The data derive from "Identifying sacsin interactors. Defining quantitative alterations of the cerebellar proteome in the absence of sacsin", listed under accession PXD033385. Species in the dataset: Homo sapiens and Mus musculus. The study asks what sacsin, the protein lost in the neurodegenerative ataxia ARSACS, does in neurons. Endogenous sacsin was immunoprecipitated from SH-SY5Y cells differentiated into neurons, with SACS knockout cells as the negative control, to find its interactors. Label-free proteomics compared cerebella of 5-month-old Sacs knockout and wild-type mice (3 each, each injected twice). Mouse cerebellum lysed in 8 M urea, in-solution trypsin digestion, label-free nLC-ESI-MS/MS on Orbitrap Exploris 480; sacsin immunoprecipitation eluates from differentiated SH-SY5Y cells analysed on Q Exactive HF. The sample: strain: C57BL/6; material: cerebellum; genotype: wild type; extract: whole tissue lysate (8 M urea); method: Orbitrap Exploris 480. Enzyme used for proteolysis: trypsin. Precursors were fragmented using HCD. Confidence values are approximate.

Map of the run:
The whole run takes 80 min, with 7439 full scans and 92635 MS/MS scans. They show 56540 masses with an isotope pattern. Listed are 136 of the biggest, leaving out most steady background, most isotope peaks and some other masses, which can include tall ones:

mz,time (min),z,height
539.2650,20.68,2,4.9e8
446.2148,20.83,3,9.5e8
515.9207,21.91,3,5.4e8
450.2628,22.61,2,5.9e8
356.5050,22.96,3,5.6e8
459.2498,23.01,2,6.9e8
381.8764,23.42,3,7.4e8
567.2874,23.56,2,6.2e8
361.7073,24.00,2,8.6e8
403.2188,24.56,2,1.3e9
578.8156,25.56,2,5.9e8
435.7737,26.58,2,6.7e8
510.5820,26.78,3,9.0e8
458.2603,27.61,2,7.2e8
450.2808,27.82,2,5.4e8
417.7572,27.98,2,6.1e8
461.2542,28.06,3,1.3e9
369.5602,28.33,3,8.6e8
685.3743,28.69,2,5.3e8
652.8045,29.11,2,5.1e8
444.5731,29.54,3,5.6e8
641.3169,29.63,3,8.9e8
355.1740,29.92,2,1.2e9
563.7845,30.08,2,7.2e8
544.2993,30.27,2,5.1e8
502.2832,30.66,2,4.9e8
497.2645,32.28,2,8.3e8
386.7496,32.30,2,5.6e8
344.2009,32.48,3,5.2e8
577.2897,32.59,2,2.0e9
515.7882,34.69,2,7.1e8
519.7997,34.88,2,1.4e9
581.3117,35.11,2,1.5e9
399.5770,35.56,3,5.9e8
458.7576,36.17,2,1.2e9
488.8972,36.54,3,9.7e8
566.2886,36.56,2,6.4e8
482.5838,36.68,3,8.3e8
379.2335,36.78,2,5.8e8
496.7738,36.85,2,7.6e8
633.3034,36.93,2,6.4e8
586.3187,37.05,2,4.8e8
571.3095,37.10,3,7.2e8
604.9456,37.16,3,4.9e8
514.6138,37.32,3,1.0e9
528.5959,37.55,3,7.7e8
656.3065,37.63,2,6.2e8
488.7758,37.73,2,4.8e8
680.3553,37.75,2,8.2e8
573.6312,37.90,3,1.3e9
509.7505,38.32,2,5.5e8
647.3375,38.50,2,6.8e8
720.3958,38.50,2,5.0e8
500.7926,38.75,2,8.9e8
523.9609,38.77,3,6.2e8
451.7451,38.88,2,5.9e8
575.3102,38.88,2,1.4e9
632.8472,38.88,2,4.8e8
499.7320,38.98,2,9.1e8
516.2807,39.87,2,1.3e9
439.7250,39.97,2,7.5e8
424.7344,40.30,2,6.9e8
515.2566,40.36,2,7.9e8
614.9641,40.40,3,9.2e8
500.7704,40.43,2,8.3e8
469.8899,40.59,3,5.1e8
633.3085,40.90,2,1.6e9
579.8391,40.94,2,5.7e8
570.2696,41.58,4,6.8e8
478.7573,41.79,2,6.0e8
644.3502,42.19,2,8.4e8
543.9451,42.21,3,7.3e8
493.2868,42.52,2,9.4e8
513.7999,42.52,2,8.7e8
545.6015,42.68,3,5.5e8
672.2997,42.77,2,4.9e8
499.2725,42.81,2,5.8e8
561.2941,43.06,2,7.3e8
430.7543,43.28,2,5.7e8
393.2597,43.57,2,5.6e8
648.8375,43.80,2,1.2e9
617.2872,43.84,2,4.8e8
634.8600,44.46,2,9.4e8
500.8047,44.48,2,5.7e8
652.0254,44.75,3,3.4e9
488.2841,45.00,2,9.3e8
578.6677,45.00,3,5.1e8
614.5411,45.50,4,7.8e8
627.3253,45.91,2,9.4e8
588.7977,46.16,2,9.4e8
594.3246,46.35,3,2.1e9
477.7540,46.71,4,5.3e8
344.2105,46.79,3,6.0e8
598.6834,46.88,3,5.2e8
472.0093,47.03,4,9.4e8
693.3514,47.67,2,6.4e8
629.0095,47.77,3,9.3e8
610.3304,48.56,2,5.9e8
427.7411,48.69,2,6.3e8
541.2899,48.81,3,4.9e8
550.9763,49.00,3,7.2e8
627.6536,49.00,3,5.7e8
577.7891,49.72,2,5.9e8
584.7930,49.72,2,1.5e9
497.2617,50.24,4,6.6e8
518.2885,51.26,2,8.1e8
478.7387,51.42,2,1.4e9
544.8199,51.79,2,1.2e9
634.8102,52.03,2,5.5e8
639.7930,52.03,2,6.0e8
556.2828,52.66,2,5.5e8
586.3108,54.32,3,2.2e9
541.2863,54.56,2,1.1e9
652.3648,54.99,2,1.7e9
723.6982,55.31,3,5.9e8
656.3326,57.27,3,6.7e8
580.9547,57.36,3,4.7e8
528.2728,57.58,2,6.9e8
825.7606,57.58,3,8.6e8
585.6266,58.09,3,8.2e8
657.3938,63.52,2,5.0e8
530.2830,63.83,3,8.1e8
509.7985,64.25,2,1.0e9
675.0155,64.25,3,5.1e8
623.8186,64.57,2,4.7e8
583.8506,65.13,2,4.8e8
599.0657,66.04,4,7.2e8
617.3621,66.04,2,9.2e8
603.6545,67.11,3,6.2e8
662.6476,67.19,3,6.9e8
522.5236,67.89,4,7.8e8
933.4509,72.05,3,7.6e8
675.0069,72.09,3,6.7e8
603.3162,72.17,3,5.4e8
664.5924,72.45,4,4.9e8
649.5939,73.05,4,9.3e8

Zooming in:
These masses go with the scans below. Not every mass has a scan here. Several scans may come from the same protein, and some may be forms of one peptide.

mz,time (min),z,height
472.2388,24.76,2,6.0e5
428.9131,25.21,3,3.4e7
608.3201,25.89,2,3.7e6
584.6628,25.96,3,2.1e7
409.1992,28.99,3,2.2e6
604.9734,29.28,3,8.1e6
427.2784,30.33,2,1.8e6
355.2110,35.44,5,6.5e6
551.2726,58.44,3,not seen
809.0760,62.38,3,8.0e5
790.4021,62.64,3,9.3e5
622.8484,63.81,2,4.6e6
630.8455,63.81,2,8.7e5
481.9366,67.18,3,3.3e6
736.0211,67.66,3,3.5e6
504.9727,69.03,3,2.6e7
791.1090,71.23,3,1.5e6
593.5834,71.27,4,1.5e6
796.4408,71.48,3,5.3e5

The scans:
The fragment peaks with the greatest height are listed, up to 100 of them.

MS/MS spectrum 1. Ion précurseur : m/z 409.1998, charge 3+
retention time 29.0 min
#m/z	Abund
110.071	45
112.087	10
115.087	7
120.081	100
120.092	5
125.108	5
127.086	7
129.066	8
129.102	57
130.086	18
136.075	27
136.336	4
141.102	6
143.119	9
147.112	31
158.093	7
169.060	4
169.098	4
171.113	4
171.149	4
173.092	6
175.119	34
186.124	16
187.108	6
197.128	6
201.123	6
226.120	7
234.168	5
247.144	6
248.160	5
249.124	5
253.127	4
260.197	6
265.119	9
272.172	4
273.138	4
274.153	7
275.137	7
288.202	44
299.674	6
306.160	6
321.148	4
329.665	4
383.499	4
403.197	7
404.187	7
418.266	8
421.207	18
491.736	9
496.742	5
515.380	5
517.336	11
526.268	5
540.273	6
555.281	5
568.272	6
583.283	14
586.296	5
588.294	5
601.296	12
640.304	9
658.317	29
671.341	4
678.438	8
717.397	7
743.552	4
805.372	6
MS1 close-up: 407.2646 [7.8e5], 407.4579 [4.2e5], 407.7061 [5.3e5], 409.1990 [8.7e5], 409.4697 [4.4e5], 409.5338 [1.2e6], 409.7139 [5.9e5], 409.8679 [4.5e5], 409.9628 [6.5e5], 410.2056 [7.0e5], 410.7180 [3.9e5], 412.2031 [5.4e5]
First choice: KYEFGES(-18.01)DLR - 0.35; alternatively KYEFGE(-18.01)SDLR - 0.30; alternatively KYEFGESD(-18.01)LR - 0.25
The site of the modification is ambiguous.
Identified fragments for the first candidate:
120.081 imm F
288.202 y2
175.119 y1
658.317 y6
136.075 imm Y
421.207 b3
583.283 y5-H2O
601.296 y5
112.087 imm R-NH3
640.304 y6-H2O
158.093 y1-NH3
275.137 b2-NH3
403.197 y7++
274.153 b2-H2O
404.187 b3-NH3
568.272 b4
805.372 y7
321.148 y6-NH3++
329.665 y6++

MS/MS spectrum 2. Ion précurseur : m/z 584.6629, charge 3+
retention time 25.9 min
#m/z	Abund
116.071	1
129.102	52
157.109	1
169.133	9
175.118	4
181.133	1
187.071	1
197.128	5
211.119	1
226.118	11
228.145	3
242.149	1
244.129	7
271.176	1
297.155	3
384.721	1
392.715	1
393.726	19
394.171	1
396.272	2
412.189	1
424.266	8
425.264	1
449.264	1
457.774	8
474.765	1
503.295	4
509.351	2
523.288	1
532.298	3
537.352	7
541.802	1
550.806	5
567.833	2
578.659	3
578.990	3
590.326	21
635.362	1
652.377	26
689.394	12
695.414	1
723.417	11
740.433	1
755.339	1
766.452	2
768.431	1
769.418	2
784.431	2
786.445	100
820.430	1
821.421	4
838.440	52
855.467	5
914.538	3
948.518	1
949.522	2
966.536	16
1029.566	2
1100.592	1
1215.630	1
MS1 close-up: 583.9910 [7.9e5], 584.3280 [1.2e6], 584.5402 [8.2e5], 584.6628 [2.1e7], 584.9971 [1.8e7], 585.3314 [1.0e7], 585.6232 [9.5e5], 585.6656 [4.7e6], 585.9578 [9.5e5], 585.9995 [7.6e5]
First choice: RAPVIDADKPVSSQLR - 0.99
Identified fragments:
786.445 y7
838.440 b8
652.377 b6
590.326 y5
393.726 y7++
966.536 b9
689.394 y6
723.417 b7
169.133 PV-CO internal
424.266 b4
457.774 y8++
537.352 b5
244.129 DK internal
550.806 y10++
197.128 PV internal
175.118 y1
821.421 b8-NH3
503.295 y4
578.990 p-NH3+++
914.538 y8
578.659 p-H2O+++
228.145 b2
532.298 b10++
769.418 y7-NH3
509.351 a5
1029.566 y9
396.272 a4
949.522 b9-H2O isotope
384.721 y7-H2O++
820.430 b8-H2O
948.518 b9-H2O
187.071 DA internal
1215.630 y11
157.109 y1-H2O
474.765 b9-H2O++
695.414 a7
211.119 b2-NH3
449.264 y8-NH3++
768.431 y7-H2O
541.802 y10-H2O++
242.149 QL internal
523.288 b10-H2O++
271.176 y2-NH3

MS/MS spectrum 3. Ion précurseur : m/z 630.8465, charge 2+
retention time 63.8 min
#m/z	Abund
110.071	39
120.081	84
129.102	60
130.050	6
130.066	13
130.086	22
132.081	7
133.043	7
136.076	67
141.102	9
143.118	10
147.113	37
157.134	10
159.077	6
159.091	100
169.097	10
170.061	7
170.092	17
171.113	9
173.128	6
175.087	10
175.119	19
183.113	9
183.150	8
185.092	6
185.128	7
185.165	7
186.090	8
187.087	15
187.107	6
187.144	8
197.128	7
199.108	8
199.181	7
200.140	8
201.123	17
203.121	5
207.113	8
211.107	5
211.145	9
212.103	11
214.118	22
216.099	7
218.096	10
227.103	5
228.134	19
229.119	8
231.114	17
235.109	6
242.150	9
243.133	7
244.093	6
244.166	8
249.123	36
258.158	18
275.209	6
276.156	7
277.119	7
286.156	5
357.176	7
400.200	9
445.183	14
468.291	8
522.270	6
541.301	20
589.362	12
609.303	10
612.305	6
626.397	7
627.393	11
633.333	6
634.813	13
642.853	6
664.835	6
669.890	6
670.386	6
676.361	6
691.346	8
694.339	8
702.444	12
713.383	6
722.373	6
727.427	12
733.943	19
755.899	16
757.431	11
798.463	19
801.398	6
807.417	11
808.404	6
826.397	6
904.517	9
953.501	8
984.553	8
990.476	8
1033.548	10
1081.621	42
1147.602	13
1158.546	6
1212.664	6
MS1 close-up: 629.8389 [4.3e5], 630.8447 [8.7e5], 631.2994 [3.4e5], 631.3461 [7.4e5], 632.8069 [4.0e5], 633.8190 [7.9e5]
First choice: INEW(+15.99)LTLVEK - 0.75
Identified fragments:
159.091 imm W
129.102 y1-H2O
147.113 y1
130.086 y1-NH3
228.134 b2
1147.602 y9
589.362 y5
702.444 y6
1033.548 y8
904.517 y7
200.140 a2
357.176 b3
276.156 y2
211.107 b2-NH3

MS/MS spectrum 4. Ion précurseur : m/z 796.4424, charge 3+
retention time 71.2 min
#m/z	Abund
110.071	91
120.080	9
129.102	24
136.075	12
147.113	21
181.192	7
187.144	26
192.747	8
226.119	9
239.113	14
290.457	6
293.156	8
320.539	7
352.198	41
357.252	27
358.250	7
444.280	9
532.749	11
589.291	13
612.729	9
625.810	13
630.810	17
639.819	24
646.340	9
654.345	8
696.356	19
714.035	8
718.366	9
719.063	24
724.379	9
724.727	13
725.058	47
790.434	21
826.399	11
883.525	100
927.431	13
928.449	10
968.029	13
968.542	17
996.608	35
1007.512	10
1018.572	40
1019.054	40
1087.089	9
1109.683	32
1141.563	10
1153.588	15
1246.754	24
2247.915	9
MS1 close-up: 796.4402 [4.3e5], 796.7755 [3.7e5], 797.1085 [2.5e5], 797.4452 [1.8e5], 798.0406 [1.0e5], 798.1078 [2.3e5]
First choice: TLHTTASNW(+15.99)LHLIPQTLSPLK - 0.70
Identified fragments:
883.525 y8
110.071 imm H
725.058 y19+++
352.198 b3
1018.572 y18++
996.608 y9
1109.683 y10
357.252 y3
187.144 a2
129.102 y1-H2O
1246.754 y11
639.819 b11++
790.434 p-H2O+++
147.113 y1
696.356 b12++
630.810 b11-H2O++
239.113 HT internal
968.029 y17++
826.399 b8
1141.563 b10
1007.512 b18-NH3++
444.280 y4
226.119 PQ internal
1087.089 y19++

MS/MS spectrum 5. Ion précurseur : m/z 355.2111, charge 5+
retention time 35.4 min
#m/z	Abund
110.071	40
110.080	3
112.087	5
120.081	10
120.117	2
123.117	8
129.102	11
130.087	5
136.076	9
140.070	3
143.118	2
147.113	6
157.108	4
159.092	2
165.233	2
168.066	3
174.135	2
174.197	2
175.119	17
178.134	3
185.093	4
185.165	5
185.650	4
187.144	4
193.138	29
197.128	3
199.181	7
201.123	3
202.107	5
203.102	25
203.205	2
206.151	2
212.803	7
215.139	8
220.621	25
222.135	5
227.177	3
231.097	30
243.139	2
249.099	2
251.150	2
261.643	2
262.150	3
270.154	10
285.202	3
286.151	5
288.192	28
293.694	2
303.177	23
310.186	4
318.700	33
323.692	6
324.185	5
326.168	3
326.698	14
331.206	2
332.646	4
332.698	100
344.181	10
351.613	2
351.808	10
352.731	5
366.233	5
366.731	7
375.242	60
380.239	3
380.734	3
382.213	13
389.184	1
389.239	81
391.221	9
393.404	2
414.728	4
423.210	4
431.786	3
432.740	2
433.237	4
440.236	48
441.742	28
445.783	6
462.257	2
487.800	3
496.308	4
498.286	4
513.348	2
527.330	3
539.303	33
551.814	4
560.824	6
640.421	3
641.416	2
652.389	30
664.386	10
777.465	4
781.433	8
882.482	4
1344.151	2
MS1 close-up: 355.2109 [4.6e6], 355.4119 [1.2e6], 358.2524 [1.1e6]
First choice: RKLEHLITELVHQR - 0.99
Identified fragments:
332.698 b5++
389.239 b6++
440.236 y3
110.071 imm H
539.303 y4
652.389 y5
231.097 TE internal
441.742 y7++
203.102 TE-CO internal
220.621 y3++
303.177 y2
175.119 y1
326.698 y5++
382.213 y6-H2O++
344.181 ITE internal
270.154 y4++
351.808 p-NH3^5
664.386 b5
391.221 y6++
215.139 IT internal
781.433 y6
199.181 LI-CO internal
323.692 b5-H2O++
445.783 b7++
560.824 b9++
222.135 b5+++
324.185 b5-NH3++
112.087 imm R-NH3
286.151 y2-NH3
187.144 IT-CO internal
882.482 y7
423.210 y3-NH3
496.308 b8++
157.108 y1-H2O
498.286 y8++
433.237 y7-NH3++
551.814 b9-H2O++
777.465 b6
197.128 IT-H2O internal
285.202 b2
527.330 b4
487.800 b8-NH3++
326.168 ITE-H2O internal
227.177 LI internal
380.239 b6-H2O++
331.206 b8+++
432.740 y7-H2O++
351.613 p-H2O^5
261.643 y4-NH3++
251.150 HL internal

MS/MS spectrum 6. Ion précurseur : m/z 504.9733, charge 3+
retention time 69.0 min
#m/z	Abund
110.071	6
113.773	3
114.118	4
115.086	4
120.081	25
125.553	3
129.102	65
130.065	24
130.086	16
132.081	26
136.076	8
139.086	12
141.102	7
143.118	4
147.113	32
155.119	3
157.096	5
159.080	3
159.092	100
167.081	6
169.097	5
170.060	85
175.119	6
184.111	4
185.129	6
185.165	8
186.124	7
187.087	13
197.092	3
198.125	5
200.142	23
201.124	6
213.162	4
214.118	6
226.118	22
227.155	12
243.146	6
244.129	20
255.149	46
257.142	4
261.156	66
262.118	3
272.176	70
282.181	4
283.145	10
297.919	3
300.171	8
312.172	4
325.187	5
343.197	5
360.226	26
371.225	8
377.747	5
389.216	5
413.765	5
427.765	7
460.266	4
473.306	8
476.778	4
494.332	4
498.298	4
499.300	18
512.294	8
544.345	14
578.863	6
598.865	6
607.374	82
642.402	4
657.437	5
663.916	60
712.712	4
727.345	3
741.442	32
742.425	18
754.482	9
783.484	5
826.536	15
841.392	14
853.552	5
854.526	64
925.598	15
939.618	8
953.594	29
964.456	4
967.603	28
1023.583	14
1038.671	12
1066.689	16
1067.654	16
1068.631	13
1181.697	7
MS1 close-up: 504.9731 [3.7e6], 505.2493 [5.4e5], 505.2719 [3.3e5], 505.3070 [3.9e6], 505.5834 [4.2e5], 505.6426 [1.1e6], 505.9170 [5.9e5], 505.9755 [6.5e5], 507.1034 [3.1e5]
First choice: WLGFRVPLAIVNK - 0.99
Identified fragments:
159.092 imm W
607.374 y11++
272.176 a2
261.156 y2
129.102 y1-H2O
663.916 y12++
147.113 y1
360.226 y3
120.081 imm F
244.129 y2-NH3
499.300 p-NH3+++
130.086 y1-NH3
1023.583 b9-NH3
544.345 y5
754.482 y7
473.306 y4
185.165 IV-CO internal
512.294 b9-NH3++
300.171 b2
186.124 VN-CO internal
243.146 y2-H2O
578.863 y10++
598.865 y11-NH3++
185.129 LA internal
214.118 VN internal
343.197 y3-NH3
853.552 y8
377.747 y7++
213.162 IV internal
494.332 PLAIV internal
282.181 PLA internal
460.266 GFRV internal
476.778 b8-NH3++

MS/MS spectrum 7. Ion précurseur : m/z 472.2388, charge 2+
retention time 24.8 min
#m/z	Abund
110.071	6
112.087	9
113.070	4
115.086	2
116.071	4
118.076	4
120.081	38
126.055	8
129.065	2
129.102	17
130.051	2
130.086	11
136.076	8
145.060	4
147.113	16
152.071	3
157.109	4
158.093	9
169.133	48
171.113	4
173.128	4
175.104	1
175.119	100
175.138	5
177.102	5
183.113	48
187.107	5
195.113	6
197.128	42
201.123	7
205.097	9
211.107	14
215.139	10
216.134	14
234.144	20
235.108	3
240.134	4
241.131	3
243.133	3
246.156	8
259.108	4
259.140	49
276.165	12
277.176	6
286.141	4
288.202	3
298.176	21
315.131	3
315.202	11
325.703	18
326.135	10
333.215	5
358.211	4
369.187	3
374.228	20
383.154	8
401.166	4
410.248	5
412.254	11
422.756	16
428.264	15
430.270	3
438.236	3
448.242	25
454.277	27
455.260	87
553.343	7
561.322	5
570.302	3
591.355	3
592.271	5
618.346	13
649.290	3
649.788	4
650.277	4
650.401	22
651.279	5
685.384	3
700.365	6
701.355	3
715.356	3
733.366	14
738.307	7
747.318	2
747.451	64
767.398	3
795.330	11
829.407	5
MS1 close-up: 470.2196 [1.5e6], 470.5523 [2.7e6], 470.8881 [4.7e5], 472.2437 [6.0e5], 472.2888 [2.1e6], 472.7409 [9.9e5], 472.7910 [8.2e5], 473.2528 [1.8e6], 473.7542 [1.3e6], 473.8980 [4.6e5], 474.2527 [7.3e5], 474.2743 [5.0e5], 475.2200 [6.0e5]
First choice: (-18.01)-EVDGLDVSK - 0.75
Identified fragments:
183.113 a2
448.242 y4
234.144 y2
129.102 y1-H2O
147.113 y1
733.366 y7
211.107 b2
216.134 y2-H2O
618.346 y6
130.086 y1-NH3
315.202 y3-H2O
326.135 b3
383.154 b4
561.322 y5
333.215 y3
715.356 y7-H2O

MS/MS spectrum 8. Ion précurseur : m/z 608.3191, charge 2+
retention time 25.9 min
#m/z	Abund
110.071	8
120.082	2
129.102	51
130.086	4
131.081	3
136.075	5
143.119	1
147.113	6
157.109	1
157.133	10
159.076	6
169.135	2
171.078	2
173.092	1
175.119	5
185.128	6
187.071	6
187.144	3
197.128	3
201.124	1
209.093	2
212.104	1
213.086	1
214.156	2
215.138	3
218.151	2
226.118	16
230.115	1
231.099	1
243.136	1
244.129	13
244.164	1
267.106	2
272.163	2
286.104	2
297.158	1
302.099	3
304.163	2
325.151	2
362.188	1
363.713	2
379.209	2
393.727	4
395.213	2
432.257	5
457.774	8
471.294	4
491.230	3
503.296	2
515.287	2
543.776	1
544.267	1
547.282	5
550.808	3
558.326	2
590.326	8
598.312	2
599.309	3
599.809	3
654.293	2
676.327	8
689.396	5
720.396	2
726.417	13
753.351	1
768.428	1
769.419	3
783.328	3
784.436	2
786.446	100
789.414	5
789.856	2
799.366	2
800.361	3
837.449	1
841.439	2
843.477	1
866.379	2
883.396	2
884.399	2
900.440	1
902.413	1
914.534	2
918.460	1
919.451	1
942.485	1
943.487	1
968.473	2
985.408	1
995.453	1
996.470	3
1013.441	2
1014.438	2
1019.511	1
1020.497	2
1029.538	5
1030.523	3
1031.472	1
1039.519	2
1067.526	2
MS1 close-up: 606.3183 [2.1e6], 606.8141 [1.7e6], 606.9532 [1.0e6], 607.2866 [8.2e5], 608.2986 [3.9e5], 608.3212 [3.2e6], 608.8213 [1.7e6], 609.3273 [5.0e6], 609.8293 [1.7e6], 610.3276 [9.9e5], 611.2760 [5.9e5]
Compared with scan 2, the neutral mass is about 536.34 Da lighter. Recurring here: scan 2's y4, y5, y6, y7, y7++, y8, y8++ and y10++. Moved by the same mass: that scan's b7 to 187.071 (b2 here), b8 to 302.099 (b3 here).
First choice: DADKPVSSQLR - 0.99
Identified fragments:
786.446 y7
457.774 y8++
590.326 y5
159.076 a2
187.071 b2
689.396 y6
175.119 y1
393.727 y7++
599.809 p-NH3++
599.309 p-H2O++
550.808 y10++
302.099 b3
769.419 y7-NH3
914.534 y8
515.287 y9++
503.296 y4
768.428 y7-H2O
157.109 y1-H2O

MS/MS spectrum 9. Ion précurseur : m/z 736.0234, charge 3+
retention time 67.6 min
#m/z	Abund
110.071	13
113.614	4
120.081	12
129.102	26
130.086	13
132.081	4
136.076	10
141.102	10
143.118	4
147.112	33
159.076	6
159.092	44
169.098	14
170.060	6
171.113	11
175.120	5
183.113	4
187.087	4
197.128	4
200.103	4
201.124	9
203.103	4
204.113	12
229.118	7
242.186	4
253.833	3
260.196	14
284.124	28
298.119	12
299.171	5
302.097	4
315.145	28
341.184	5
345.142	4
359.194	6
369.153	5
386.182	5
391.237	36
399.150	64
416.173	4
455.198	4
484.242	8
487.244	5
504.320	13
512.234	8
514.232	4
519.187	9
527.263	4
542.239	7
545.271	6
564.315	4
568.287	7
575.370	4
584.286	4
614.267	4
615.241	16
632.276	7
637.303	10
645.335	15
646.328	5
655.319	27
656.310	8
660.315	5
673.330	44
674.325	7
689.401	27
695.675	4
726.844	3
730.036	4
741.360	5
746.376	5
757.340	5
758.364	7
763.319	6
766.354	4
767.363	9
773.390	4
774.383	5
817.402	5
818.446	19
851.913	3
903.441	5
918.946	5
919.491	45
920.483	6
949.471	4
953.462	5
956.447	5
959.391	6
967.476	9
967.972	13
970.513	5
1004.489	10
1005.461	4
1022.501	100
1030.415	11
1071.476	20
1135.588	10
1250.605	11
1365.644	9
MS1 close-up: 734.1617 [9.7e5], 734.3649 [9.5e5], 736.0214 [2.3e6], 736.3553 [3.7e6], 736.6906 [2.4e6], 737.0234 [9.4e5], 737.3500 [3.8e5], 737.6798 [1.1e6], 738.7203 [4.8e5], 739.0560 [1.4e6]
First choice: WQASSLPADDLCTENAIMLK - 0.99
Identified fragments:
1022.501 y9
399.150 PADD internal
919.491 y8
673.330 b6
159.092 imm W
391.237 y3
147.112 y1
284.124 PAD internal
315.145 b2
655.319 b6-H2O
689.401 y6
129.102 y1-H2O
1071.476 b10
818.446 y7
615.241 PADDLC internal
645.335 a6
260.196 y2
169.098 PA internal
130.086 y1-NH3
504.320 y4
298.119 b2-NH3
1250.605 y11
1004.489 y9-H2O
141.102 PA-CO internal
1135.588 y10
201.124 SL internal
1365.644 y12
767.363 y14++
512.234 PADDL internal
656.310 b6-NH3
229.118 DL internal
758.364 y14-H2O++
542.239 b5-H2O
159.076 AS internal
359.194 ASSL internal
299.171 NAI internal
956.447 b9
386.182 b3
369.153 b3-NH3
183.113 SL-H2O internal
200.103 QA internal
455.198 b4-H2O
302.097 ADD internal
345.142 TEN internal
242.186 y2-H2O

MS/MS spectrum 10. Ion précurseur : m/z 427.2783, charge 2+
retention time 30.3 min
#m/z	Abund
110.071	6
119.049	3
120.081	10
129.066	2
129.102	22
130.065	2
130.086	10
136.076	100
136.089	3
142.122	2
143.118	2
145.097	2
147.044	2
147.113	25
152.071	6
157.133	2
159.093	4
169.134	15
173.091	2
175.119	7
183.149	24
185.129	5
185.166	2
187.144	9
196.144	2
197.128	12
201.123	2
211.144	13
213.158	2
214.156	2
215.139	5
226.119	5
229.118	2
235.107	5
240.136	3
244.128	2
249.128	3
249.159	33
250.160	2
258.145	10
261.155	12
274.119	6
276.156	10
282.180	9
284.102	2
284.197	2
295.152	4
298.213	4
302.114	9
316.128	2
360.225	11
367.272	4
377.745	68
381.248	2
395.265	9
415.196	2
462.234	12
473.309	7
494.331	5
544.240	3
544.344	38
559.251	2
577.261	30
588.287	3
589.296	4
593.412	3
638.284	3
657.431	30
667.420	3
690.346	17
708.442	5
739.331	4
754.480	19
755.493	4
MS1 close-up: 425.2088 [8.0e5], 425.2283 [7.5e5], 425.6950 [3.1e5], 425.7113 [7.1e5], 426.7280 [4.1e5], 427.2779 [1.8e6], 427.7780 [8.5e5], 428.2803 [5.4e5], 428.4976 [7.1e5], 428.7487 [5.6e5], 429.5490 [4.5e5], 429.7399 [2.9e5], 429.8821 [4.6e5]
Relative to scan 6, this peptide measures about 659.36 Da lighter. Shared peaks include that scan's y1, y2, y3, y4, y5, y7 and y7++.
First choice: VPLAIVNK - 0.98
Identified fragments:
377.745 y7++
544.344 y5
657.431 y6
147.113 y1
129.102 y1-H2O
754.480 y7
169.134 a2
197.128 b2
261.155 y2
360.225 y3
130.086 y1-NH3
395.265 PLAI internal
282.180 PLA internal
473.309 y4
494.331 b5
298.213 LAI internal
244.128 y2-NH3
284.197 AIV internal
381.248 b4

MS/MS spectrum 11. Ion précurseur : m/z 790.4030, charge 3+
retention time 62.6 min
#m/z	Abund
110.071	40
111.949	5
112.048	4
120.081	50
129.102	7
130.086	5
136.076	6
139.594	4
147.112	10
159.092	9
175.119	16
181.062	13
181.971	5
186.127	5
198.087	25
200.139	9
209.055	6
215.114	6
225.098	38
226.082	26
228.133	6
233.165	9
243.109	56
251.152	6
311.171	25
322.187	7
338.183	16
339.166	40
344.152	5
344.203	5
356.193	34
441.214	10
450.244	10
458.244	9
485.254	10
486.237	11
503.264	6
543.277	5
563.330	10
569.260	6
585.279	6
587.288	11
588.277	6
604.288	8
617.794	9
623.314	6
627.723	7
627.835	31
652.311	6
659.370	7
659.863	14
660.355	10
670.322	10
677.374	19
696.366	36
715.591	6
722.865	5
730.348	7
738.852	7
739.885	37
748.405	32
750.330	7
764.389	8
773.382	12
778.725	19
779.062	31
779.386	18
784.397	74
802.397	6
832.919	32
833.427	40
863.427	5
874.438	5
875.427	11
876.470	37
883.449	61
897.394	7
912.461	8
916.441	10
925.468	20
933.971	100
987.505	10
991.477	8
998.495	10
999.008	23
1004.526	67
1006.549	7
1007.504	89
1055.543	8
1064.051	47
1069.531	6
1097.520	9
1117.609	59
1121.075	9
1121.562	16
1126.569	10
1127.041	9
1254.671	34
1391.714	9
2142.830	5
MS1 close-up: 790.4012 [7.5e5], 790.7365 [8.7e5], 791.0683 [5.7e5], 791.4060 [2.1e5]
First choice: QNLFTTWSHHLQQANIQFR - 0.99
Identified fragments:
933.971 y15++
1007.504 y16++
784.397 p-H2O+++
1004.526 y8
883.449 y14++
1117.609 y9
243.109 b2
120.081 imm F
1064.051 y17++
110.071 imm H
833.427 y13++ isotope
339.166 b3-NH3
225.098 b2-H2O
876.470 y7
739.885 y12++
696.366 y11++
356.193 b3
1254.671 y10
832.919 y13++
748.405 y6
627.835 y10++
226.082 b2-NH3
925.468 y15-NH3++
677.374 y5
338.183 b3-H2O
175.119 y1
587.288 b5-NH3
486.237 b4-NH3
450.244 y3
998.495 y16-H2O++
660.355 y5-NH3
485.254 b4-H2O
987.505 y8-NH3
563.330 y4
617.794 b10-H2O++
159.092 imm W
1097.520 b9-H2O
1391.714 y11
200.139 NL-CO internal
1121.075 y18++
1055.543 y17-NH3++
738.852 b12-NH3++
322.187 y2
251.152 HL internal
503.264 b4
228.133 NL internal
802.397 b13-H2O++
215.114 a2
874.438 y14-H2O++

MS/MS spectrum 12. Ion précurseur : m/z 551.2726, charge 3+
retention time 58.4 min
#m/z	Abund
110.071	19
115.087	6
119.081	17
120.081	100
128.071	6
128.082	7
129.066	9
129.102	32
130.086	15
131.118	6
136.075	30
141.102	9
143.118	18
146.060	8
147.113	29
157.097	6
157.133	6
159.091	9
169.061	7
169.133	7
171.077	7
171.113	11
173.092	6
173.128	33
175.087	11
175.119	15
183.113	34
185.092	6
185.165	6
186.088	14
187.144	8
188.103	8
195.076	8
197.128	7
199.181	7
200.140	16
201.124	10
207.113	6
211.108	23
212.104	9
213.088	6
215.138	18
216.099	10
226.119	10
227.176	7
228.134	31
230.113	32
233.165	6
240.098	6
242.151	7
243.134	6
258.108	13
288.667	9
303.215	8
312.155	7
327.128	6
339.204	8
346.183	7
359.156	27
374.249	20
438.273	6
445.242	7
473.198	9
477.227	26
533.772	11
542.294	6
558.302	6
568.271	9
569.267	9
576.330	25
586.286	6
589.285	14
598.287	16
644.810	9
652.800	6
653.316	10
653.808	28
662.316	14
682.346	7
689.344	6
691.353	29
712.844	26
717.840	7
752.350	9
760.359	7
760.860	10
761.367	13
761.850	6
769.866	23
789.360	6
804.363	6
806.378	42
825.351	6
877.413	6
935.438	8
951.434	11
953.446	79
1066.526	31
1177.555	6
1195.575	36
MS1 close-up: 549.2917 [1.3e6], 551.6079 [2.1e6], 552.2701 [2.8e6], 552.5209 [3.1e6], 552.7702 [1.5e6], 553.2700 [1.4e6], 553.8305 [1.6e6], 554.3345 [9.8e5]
First choice: LNTQEIFDDW(+15.99)ARK - 0.90
Identified fragments:
120.081 imm F
953.446 y7
806.378 y6
1195.575 y9
230.113 TQ internal
129.102 y1-H2O
228.134 b2
1066.526 y8
691.353 y5
147.113 y1
653.808 y10-NH3++
359.156 TQE internal
477.227 y7++
712.844 y11++
576.330 y4
769.866 y12++
211.108 b2-NH3
374.249 y3
215.138 EI-CO internal
598.287 y9++
200.140 a2
130.086 y1-NH3
662.316 y10++
589.285 y9-H2O++
258.108 QE internal
761.367 y12-NH3++
533.772 y8++
216.099 NT internal
760.860 y12-H2O++
653.316 y10-H2O++
288.667 y4++
159.091 imm W
569.267 b5-NH3
568.271 b5-H2O
473.198 NTQE internal
212.104 TQ-H2O internal
188.103 NT-CO internal
935.438 y7-H2O
303.215 y2
682.346 b6-NH3
346.183 y5++
312.155 b3-NH3
586.286 b5
1177.555 y9-H2O
243.134 EI internal
789.360 y6-NH3
240.098 QE-H2O internal

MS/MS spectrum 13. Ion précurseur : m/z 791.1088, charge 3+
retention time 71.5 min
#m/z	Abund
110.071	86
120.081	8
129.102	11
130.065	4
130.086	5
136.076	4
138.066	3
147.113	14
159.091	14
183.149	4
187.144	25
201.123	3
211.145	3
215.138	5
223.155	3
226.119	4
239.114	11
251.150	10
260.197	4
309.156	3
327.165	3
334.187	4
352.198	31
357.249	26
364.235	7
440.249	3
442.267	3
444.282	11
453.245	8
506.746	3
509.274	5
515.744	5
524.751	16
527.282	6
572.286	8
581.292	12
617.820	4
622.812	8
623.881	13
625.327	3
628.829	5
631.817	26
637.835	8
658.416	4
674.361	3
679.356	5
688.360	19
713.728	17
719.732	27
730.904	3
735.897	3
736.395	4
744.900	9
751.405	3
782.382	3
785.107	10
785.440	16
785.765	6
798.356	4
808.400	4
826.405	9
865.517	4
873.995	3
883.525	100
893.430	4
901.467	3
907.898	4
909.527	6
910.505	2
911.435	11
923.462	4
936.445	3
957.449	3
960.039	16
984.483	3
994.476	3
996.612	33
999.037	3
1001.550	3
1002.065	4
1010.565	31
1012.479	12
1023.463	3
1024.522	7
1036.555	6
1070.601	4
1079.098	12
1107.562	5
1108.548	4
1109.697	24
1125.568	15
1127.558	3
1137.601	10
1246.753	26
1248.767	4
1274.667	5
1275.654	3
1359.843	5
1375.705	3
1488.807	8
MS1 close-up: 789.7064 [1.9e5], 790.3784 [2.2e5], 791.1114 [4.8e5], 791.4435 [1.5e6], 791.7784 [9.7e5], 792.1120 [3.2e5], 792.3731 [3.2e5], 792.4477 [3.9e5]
First choice: TLHTTASNWLHLIPQTLSPLK - 0.99
Identified fragments:
883.525 y8
110.071 imm H
996.612 y9
352.198 b3
1010.565 y18++
719.732 y19+++
357.249 y3
631.817 b11++
1246.753 y11
187.144 a2
1109.697 y10
688.360 b12++
785.440 p-NH3+++
960.039 y17++
1125.568 b10
159.091 imm W
147.113 y1
623.881 y11++
1079.098 y19++
1012.479 b9
129.102 y1-H2O
239.114 HT internal
444.282 y4
251.150 LH internal
785.107 p-H2O+++
744.900 b13++
826.405 b8
453.245 b4
1488.807 b13
622.812 b11-H2O++
364.235 LHL internal
909.527 y16++
527.282 PQTLS internal
215.138 b2
1107.562 b10-H2O
130.086 y1-NH3
679.356 b12-H2O++
1359.843 y12
808.400 b8-H2O
334.187 b3-H2O
736.395 b13-NH3++
658.416 y6
1108.548 b10-NH3
183.149 IP-CO internal
260.197 y2
226.119 PQ internal
865.517 y8-H2O
327.165 PQT internal
223.155 LH-CO internal
442.267 y8++
309.156 PQT-H2O internal
211.145 IP internal
873.995 y15++
994.476 b9-H2O
735.897 b13-H2O++
201.123 LS internal
1001.550 y18-H2O++
984.483 a9
625.327 b6
506.746 b9++
440.249 IPQT internal
1375.705 b12
999.037 b18-H2O++

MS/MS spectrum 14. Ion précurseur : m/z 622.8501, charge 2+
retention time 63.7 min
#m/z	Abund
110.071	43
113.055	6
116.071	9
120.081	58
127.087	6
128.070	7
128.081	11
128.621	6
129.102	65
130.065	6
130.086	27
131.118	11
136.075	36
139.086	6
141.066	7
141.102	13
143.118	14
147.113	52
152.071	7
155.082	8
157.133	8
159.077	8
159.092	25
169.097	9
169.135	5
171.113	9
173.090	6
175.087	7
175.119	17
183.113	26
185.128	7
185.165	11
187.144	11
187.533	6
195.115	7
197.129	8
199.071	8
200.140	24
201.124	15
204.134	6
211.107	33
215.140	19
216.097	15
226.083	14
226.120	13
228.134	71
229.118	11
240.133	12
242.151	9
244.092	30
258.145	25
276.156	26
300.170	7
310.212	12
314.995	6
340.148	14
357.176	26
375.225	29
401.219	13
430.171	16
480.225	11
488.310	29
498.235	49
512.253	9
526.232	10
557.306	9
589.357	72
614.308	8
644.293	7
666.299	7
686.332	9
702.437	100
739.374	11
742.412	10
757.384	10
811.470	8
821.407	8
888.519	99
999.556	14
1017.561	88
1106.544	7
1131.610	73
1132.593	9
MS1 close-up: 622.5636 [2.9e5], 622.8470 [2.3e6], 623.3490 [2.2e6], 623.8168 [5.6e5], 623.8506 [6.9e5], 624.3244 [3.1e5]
First choice: INEWLTLVEK - 0.99
Identified fragments:
702.437 y6
888.519 y7
1017.561 y8
1131.610 y9
589.357 y5
228.134 b2
129.102 y1-H2O
147.113 y1
211.107 b2-NH3
244.092 NE internal
488.310 y4
375.225 y3
130.086 y1-NH3
276.156 y2
357.176 b3
159.092 imm W
258.145 y2-H2O
200.140 a2
215.140 LT internal
430.171 NEW internal
216.097 NE-CO internal
201.124 VE-CO internal
340.148 b3-NH3
999.556 y8-H2O
226.083 NE-H2O internal
401.219 WLT internal
229.118 VE internal
739.374 b6-H2O
187.144 LT-CO internal
526.232 b4-NH3
757.384 b6
557.306 y9-H2O++
197.129 LT-H2O internal
300.170 WL internal

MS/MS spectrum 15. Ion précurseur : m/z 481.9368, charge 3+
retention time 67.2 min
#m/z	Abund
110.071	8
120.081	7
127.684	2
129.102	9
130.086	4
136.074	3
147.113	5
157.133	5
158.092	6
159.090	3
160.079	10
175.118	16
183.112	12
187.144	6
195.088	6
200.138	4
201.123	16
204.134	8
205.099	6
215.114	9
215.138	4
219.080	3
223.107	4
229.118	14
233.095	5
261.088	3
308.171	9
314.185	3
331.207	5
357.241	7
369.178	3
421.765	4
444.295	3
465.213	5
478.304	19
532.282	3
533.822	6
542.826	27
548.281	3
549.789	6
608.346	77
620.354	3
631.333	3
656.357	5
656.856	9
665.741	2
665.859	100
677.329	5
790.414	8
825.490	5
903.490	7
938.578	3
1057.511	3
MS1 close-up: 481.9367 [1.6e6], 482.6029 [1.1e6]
First choice: LDMEIERILGVR - 0.99
Identified fragments:
665.859 y11++
608.346 y10++
542.826 y9++
478.304 y8++
201.123 a2
175.118 y1
229.118 b2
656.856 y11-H2O++
357.241 y6++
533.822 y9-H2O++
158.092 y1-NH3
233.095 ME-CO internal
331.207 y3
825.490 y7-NH3
421.765 y7++
261.088 ME internal
444.295 y4
938.578 y8-NH3
314.185 y3-NH3

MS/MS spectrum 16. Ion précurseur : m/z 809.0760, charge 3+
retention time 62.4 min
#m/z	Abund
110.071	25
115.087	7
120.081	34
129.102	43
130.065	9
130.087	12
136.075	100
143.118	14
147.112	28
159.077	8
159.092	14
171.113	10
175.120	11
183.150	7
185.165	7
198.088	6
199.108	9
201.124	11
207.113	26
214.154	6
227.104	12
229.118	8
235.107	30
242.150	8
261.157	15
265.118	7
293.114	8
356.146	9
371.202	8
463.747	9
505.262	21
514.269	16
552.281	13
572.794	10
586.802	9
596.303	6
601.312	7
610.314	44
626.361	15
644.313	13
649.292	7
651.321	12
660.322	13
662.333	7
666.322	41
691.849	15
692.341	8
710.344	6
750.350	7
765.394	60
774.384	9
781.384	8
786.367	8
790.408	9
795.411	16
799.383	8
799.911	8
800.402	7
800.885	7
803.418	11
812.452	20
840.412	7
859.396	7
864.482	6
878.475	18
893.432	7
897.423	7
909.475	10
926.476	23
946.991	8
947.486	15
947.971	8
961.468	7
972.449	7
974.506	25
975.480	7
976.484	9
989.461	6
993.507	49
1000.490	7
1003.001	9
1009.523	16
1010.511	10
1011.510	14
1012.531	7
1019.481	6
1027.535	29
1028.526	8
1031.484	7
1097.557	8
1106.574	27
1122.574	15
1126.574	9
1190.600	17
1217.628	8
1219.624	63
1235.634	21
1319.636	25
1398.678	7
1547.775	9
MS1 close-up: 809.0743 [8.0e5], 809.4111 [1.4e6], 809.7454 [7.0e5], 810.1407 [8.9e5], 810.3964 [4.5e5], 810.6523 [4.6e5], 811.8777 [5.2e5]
First choice: QIREVWNTYELDLVNYQNK - 0.99
Identified fragments:
136.075 imm Y
765.394 y6
993.507 y8
129.102 y1-H2O
666.322 y5
1027.535 b8
147.112 y1
1106.574 y9
1319.636 b10
926.476 b7
505.262 b8-H2O++
1235.634 y10
812.452 b6
878.475 y7
1190.600 b9
514.269 b8++
1009.523 b8-H2O
795.411 b6-NH3
261.157 y2
626.361 b5
159.092 imm W
660.322 b10++
552.281 y4
651.321 b10-H2O++
130.087 y1-NH3
201.124 EV-CO internal
909.475 b7-NH3
1010.511 b8-NH3
976.484 y8-NH3
774.384 b12++
586.802 b9-H2O++
1547.775 b12
463.747 b7++
242.150 b2
293.114 YE internal
371.202 y3-H2O
1217.628 y10-H2O
229.118 EV internal
1398.678 y11
975.480 y8-H2O
265.118 TY internal
649.292 y5-NH3
214.154 a2

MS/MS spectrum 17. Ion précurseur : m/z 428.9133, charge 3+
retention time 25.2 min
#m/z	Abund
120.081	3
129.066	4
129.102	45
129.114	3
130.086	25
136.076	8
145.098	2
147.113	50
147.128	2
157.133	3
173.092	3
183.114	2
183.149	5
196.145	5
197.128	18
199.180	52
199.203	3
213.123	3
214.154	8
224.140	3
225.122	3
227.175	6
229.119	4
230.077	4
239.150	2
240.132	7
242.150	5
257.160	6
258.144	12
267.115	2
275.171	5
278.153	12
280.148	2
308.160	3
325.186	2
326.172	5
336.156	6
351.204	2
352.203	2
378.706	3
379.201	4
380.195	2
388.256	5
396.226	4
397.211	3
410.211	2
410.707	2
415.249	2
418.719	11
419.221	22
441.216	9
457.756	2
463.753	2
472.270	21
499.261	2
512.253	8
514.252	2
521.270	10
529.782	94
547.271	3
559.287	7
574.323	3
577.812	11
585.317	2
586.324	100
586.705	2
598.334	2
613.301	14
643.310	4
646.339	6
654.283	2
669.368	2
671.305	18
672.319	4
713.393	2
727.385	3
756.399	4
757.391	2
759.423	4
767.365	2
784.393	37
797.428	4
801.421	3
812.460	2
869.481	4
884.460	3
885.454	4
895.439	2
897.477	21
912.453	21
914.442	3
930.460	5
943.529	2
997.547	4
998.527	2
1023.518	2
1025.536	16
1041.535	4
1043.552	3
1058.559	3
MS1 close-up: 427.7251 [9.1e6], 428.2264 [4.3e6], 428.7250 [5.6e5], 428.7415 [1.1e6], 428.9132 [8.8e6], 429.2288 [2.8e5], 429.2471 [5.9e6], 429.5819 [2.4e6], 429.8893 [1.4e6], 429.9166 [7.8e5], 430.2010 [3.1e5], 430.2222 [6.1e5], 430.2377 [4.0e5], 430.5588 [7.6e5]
First choice: IIDNVRGELQK - 0.99
Identified fragments:
586.324 y10++
529.782 y9++
199.180 a2
147.113 y1
129.102 y1-H2O
130.086 y1-NH3
897.477 b8
472.270 y8++
258.144 y2-NH3
577.812 y10-NH3++
521.270 y9-NH3++
214.154 LQ-CO internal
227.175 b2
257.160 y2-H2O
388.256 y3
275.171 y2
242.150 LQ internal
869.481 a8
229.119 ID internal
1041.535 y9-NH3
230.077 DN internal
1058.559 y9
574.323 y5
129.114 imm R
463.753 y8-NH3++
943.529 y8
415.249 y7++
812.460 y7-NH3
713.393 y6-NH3

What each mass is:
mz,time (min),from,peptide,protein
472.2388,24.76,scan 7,(-18.01)-EVDGLDVSK (uncertain),"Dync1h1, if the peptide is right"
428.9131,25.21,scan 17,IIDNVRGELQK,Dync1h1
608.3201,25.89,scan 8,DADKPVSSQLR,Dync1h1
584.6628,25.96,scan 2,RAPVIDADKPVSSQLR,Dync1h1
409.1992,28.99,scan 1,KYEFGES(-18.01)DLR (site uncertain),Dync1h1
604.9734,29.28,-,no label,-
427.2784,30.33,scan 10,VPLAIVNK,Dync1h1
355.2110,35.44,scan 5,RKLEHLITELVHQR,Dync1h1
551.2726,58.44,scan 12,LNTQEIFDDW(+15.99)ARK,Dync1h1
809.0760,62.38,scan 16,QIREVWNTYELDLVNYQNK,Dync1h1
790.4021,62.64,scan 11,QNLFTTWSHHLQQANIQFR,Dync1h1
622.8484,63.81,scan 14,INEWLTLVEK,Dync1h1
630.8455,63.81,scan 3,INEW(+15.99)LTLVEK (uncertain),"Dync1h1, if the peptide is right"
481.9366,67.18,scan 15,LDMEIERILGVR,Dync1h1
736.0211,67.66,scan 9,WQASSLPADDLCTENAIMLK,Dync1h1
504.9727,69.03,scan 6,WLGFRVPLAIVNK,Dync1h1
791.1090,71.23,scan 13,TLHTTASNWLHLIPQTLSPLK,Dync1h1
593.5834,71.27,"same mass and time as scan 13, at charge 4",TLHTTASNWLHLIPQTLSPLK,Dync1h1
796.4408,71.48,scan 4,TLHTTASNW(+15.99)LHLIPQTLSPLK (uncertain),"Dync1h1, if the peptide is right"

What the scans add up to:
- Scans 1, 2, 5, 6, 8, 9, 10, 11, 12, 13, 14, 15, 16 and 17: 14 peptides of Cytoplasmic dynein 1 heavy chain 1 (Dync1h1, Q9JHU4). These scans cover residues 119-134, 691-703, 753-765, 901-912, 1463-1481, 1696-1705, 1804-1817, 2285-2295, 3524-3542, 3560-3579, 4202-4211 and 4377-4397 of its 4644 residues. Scans 3, 4 and 7 may belong here too.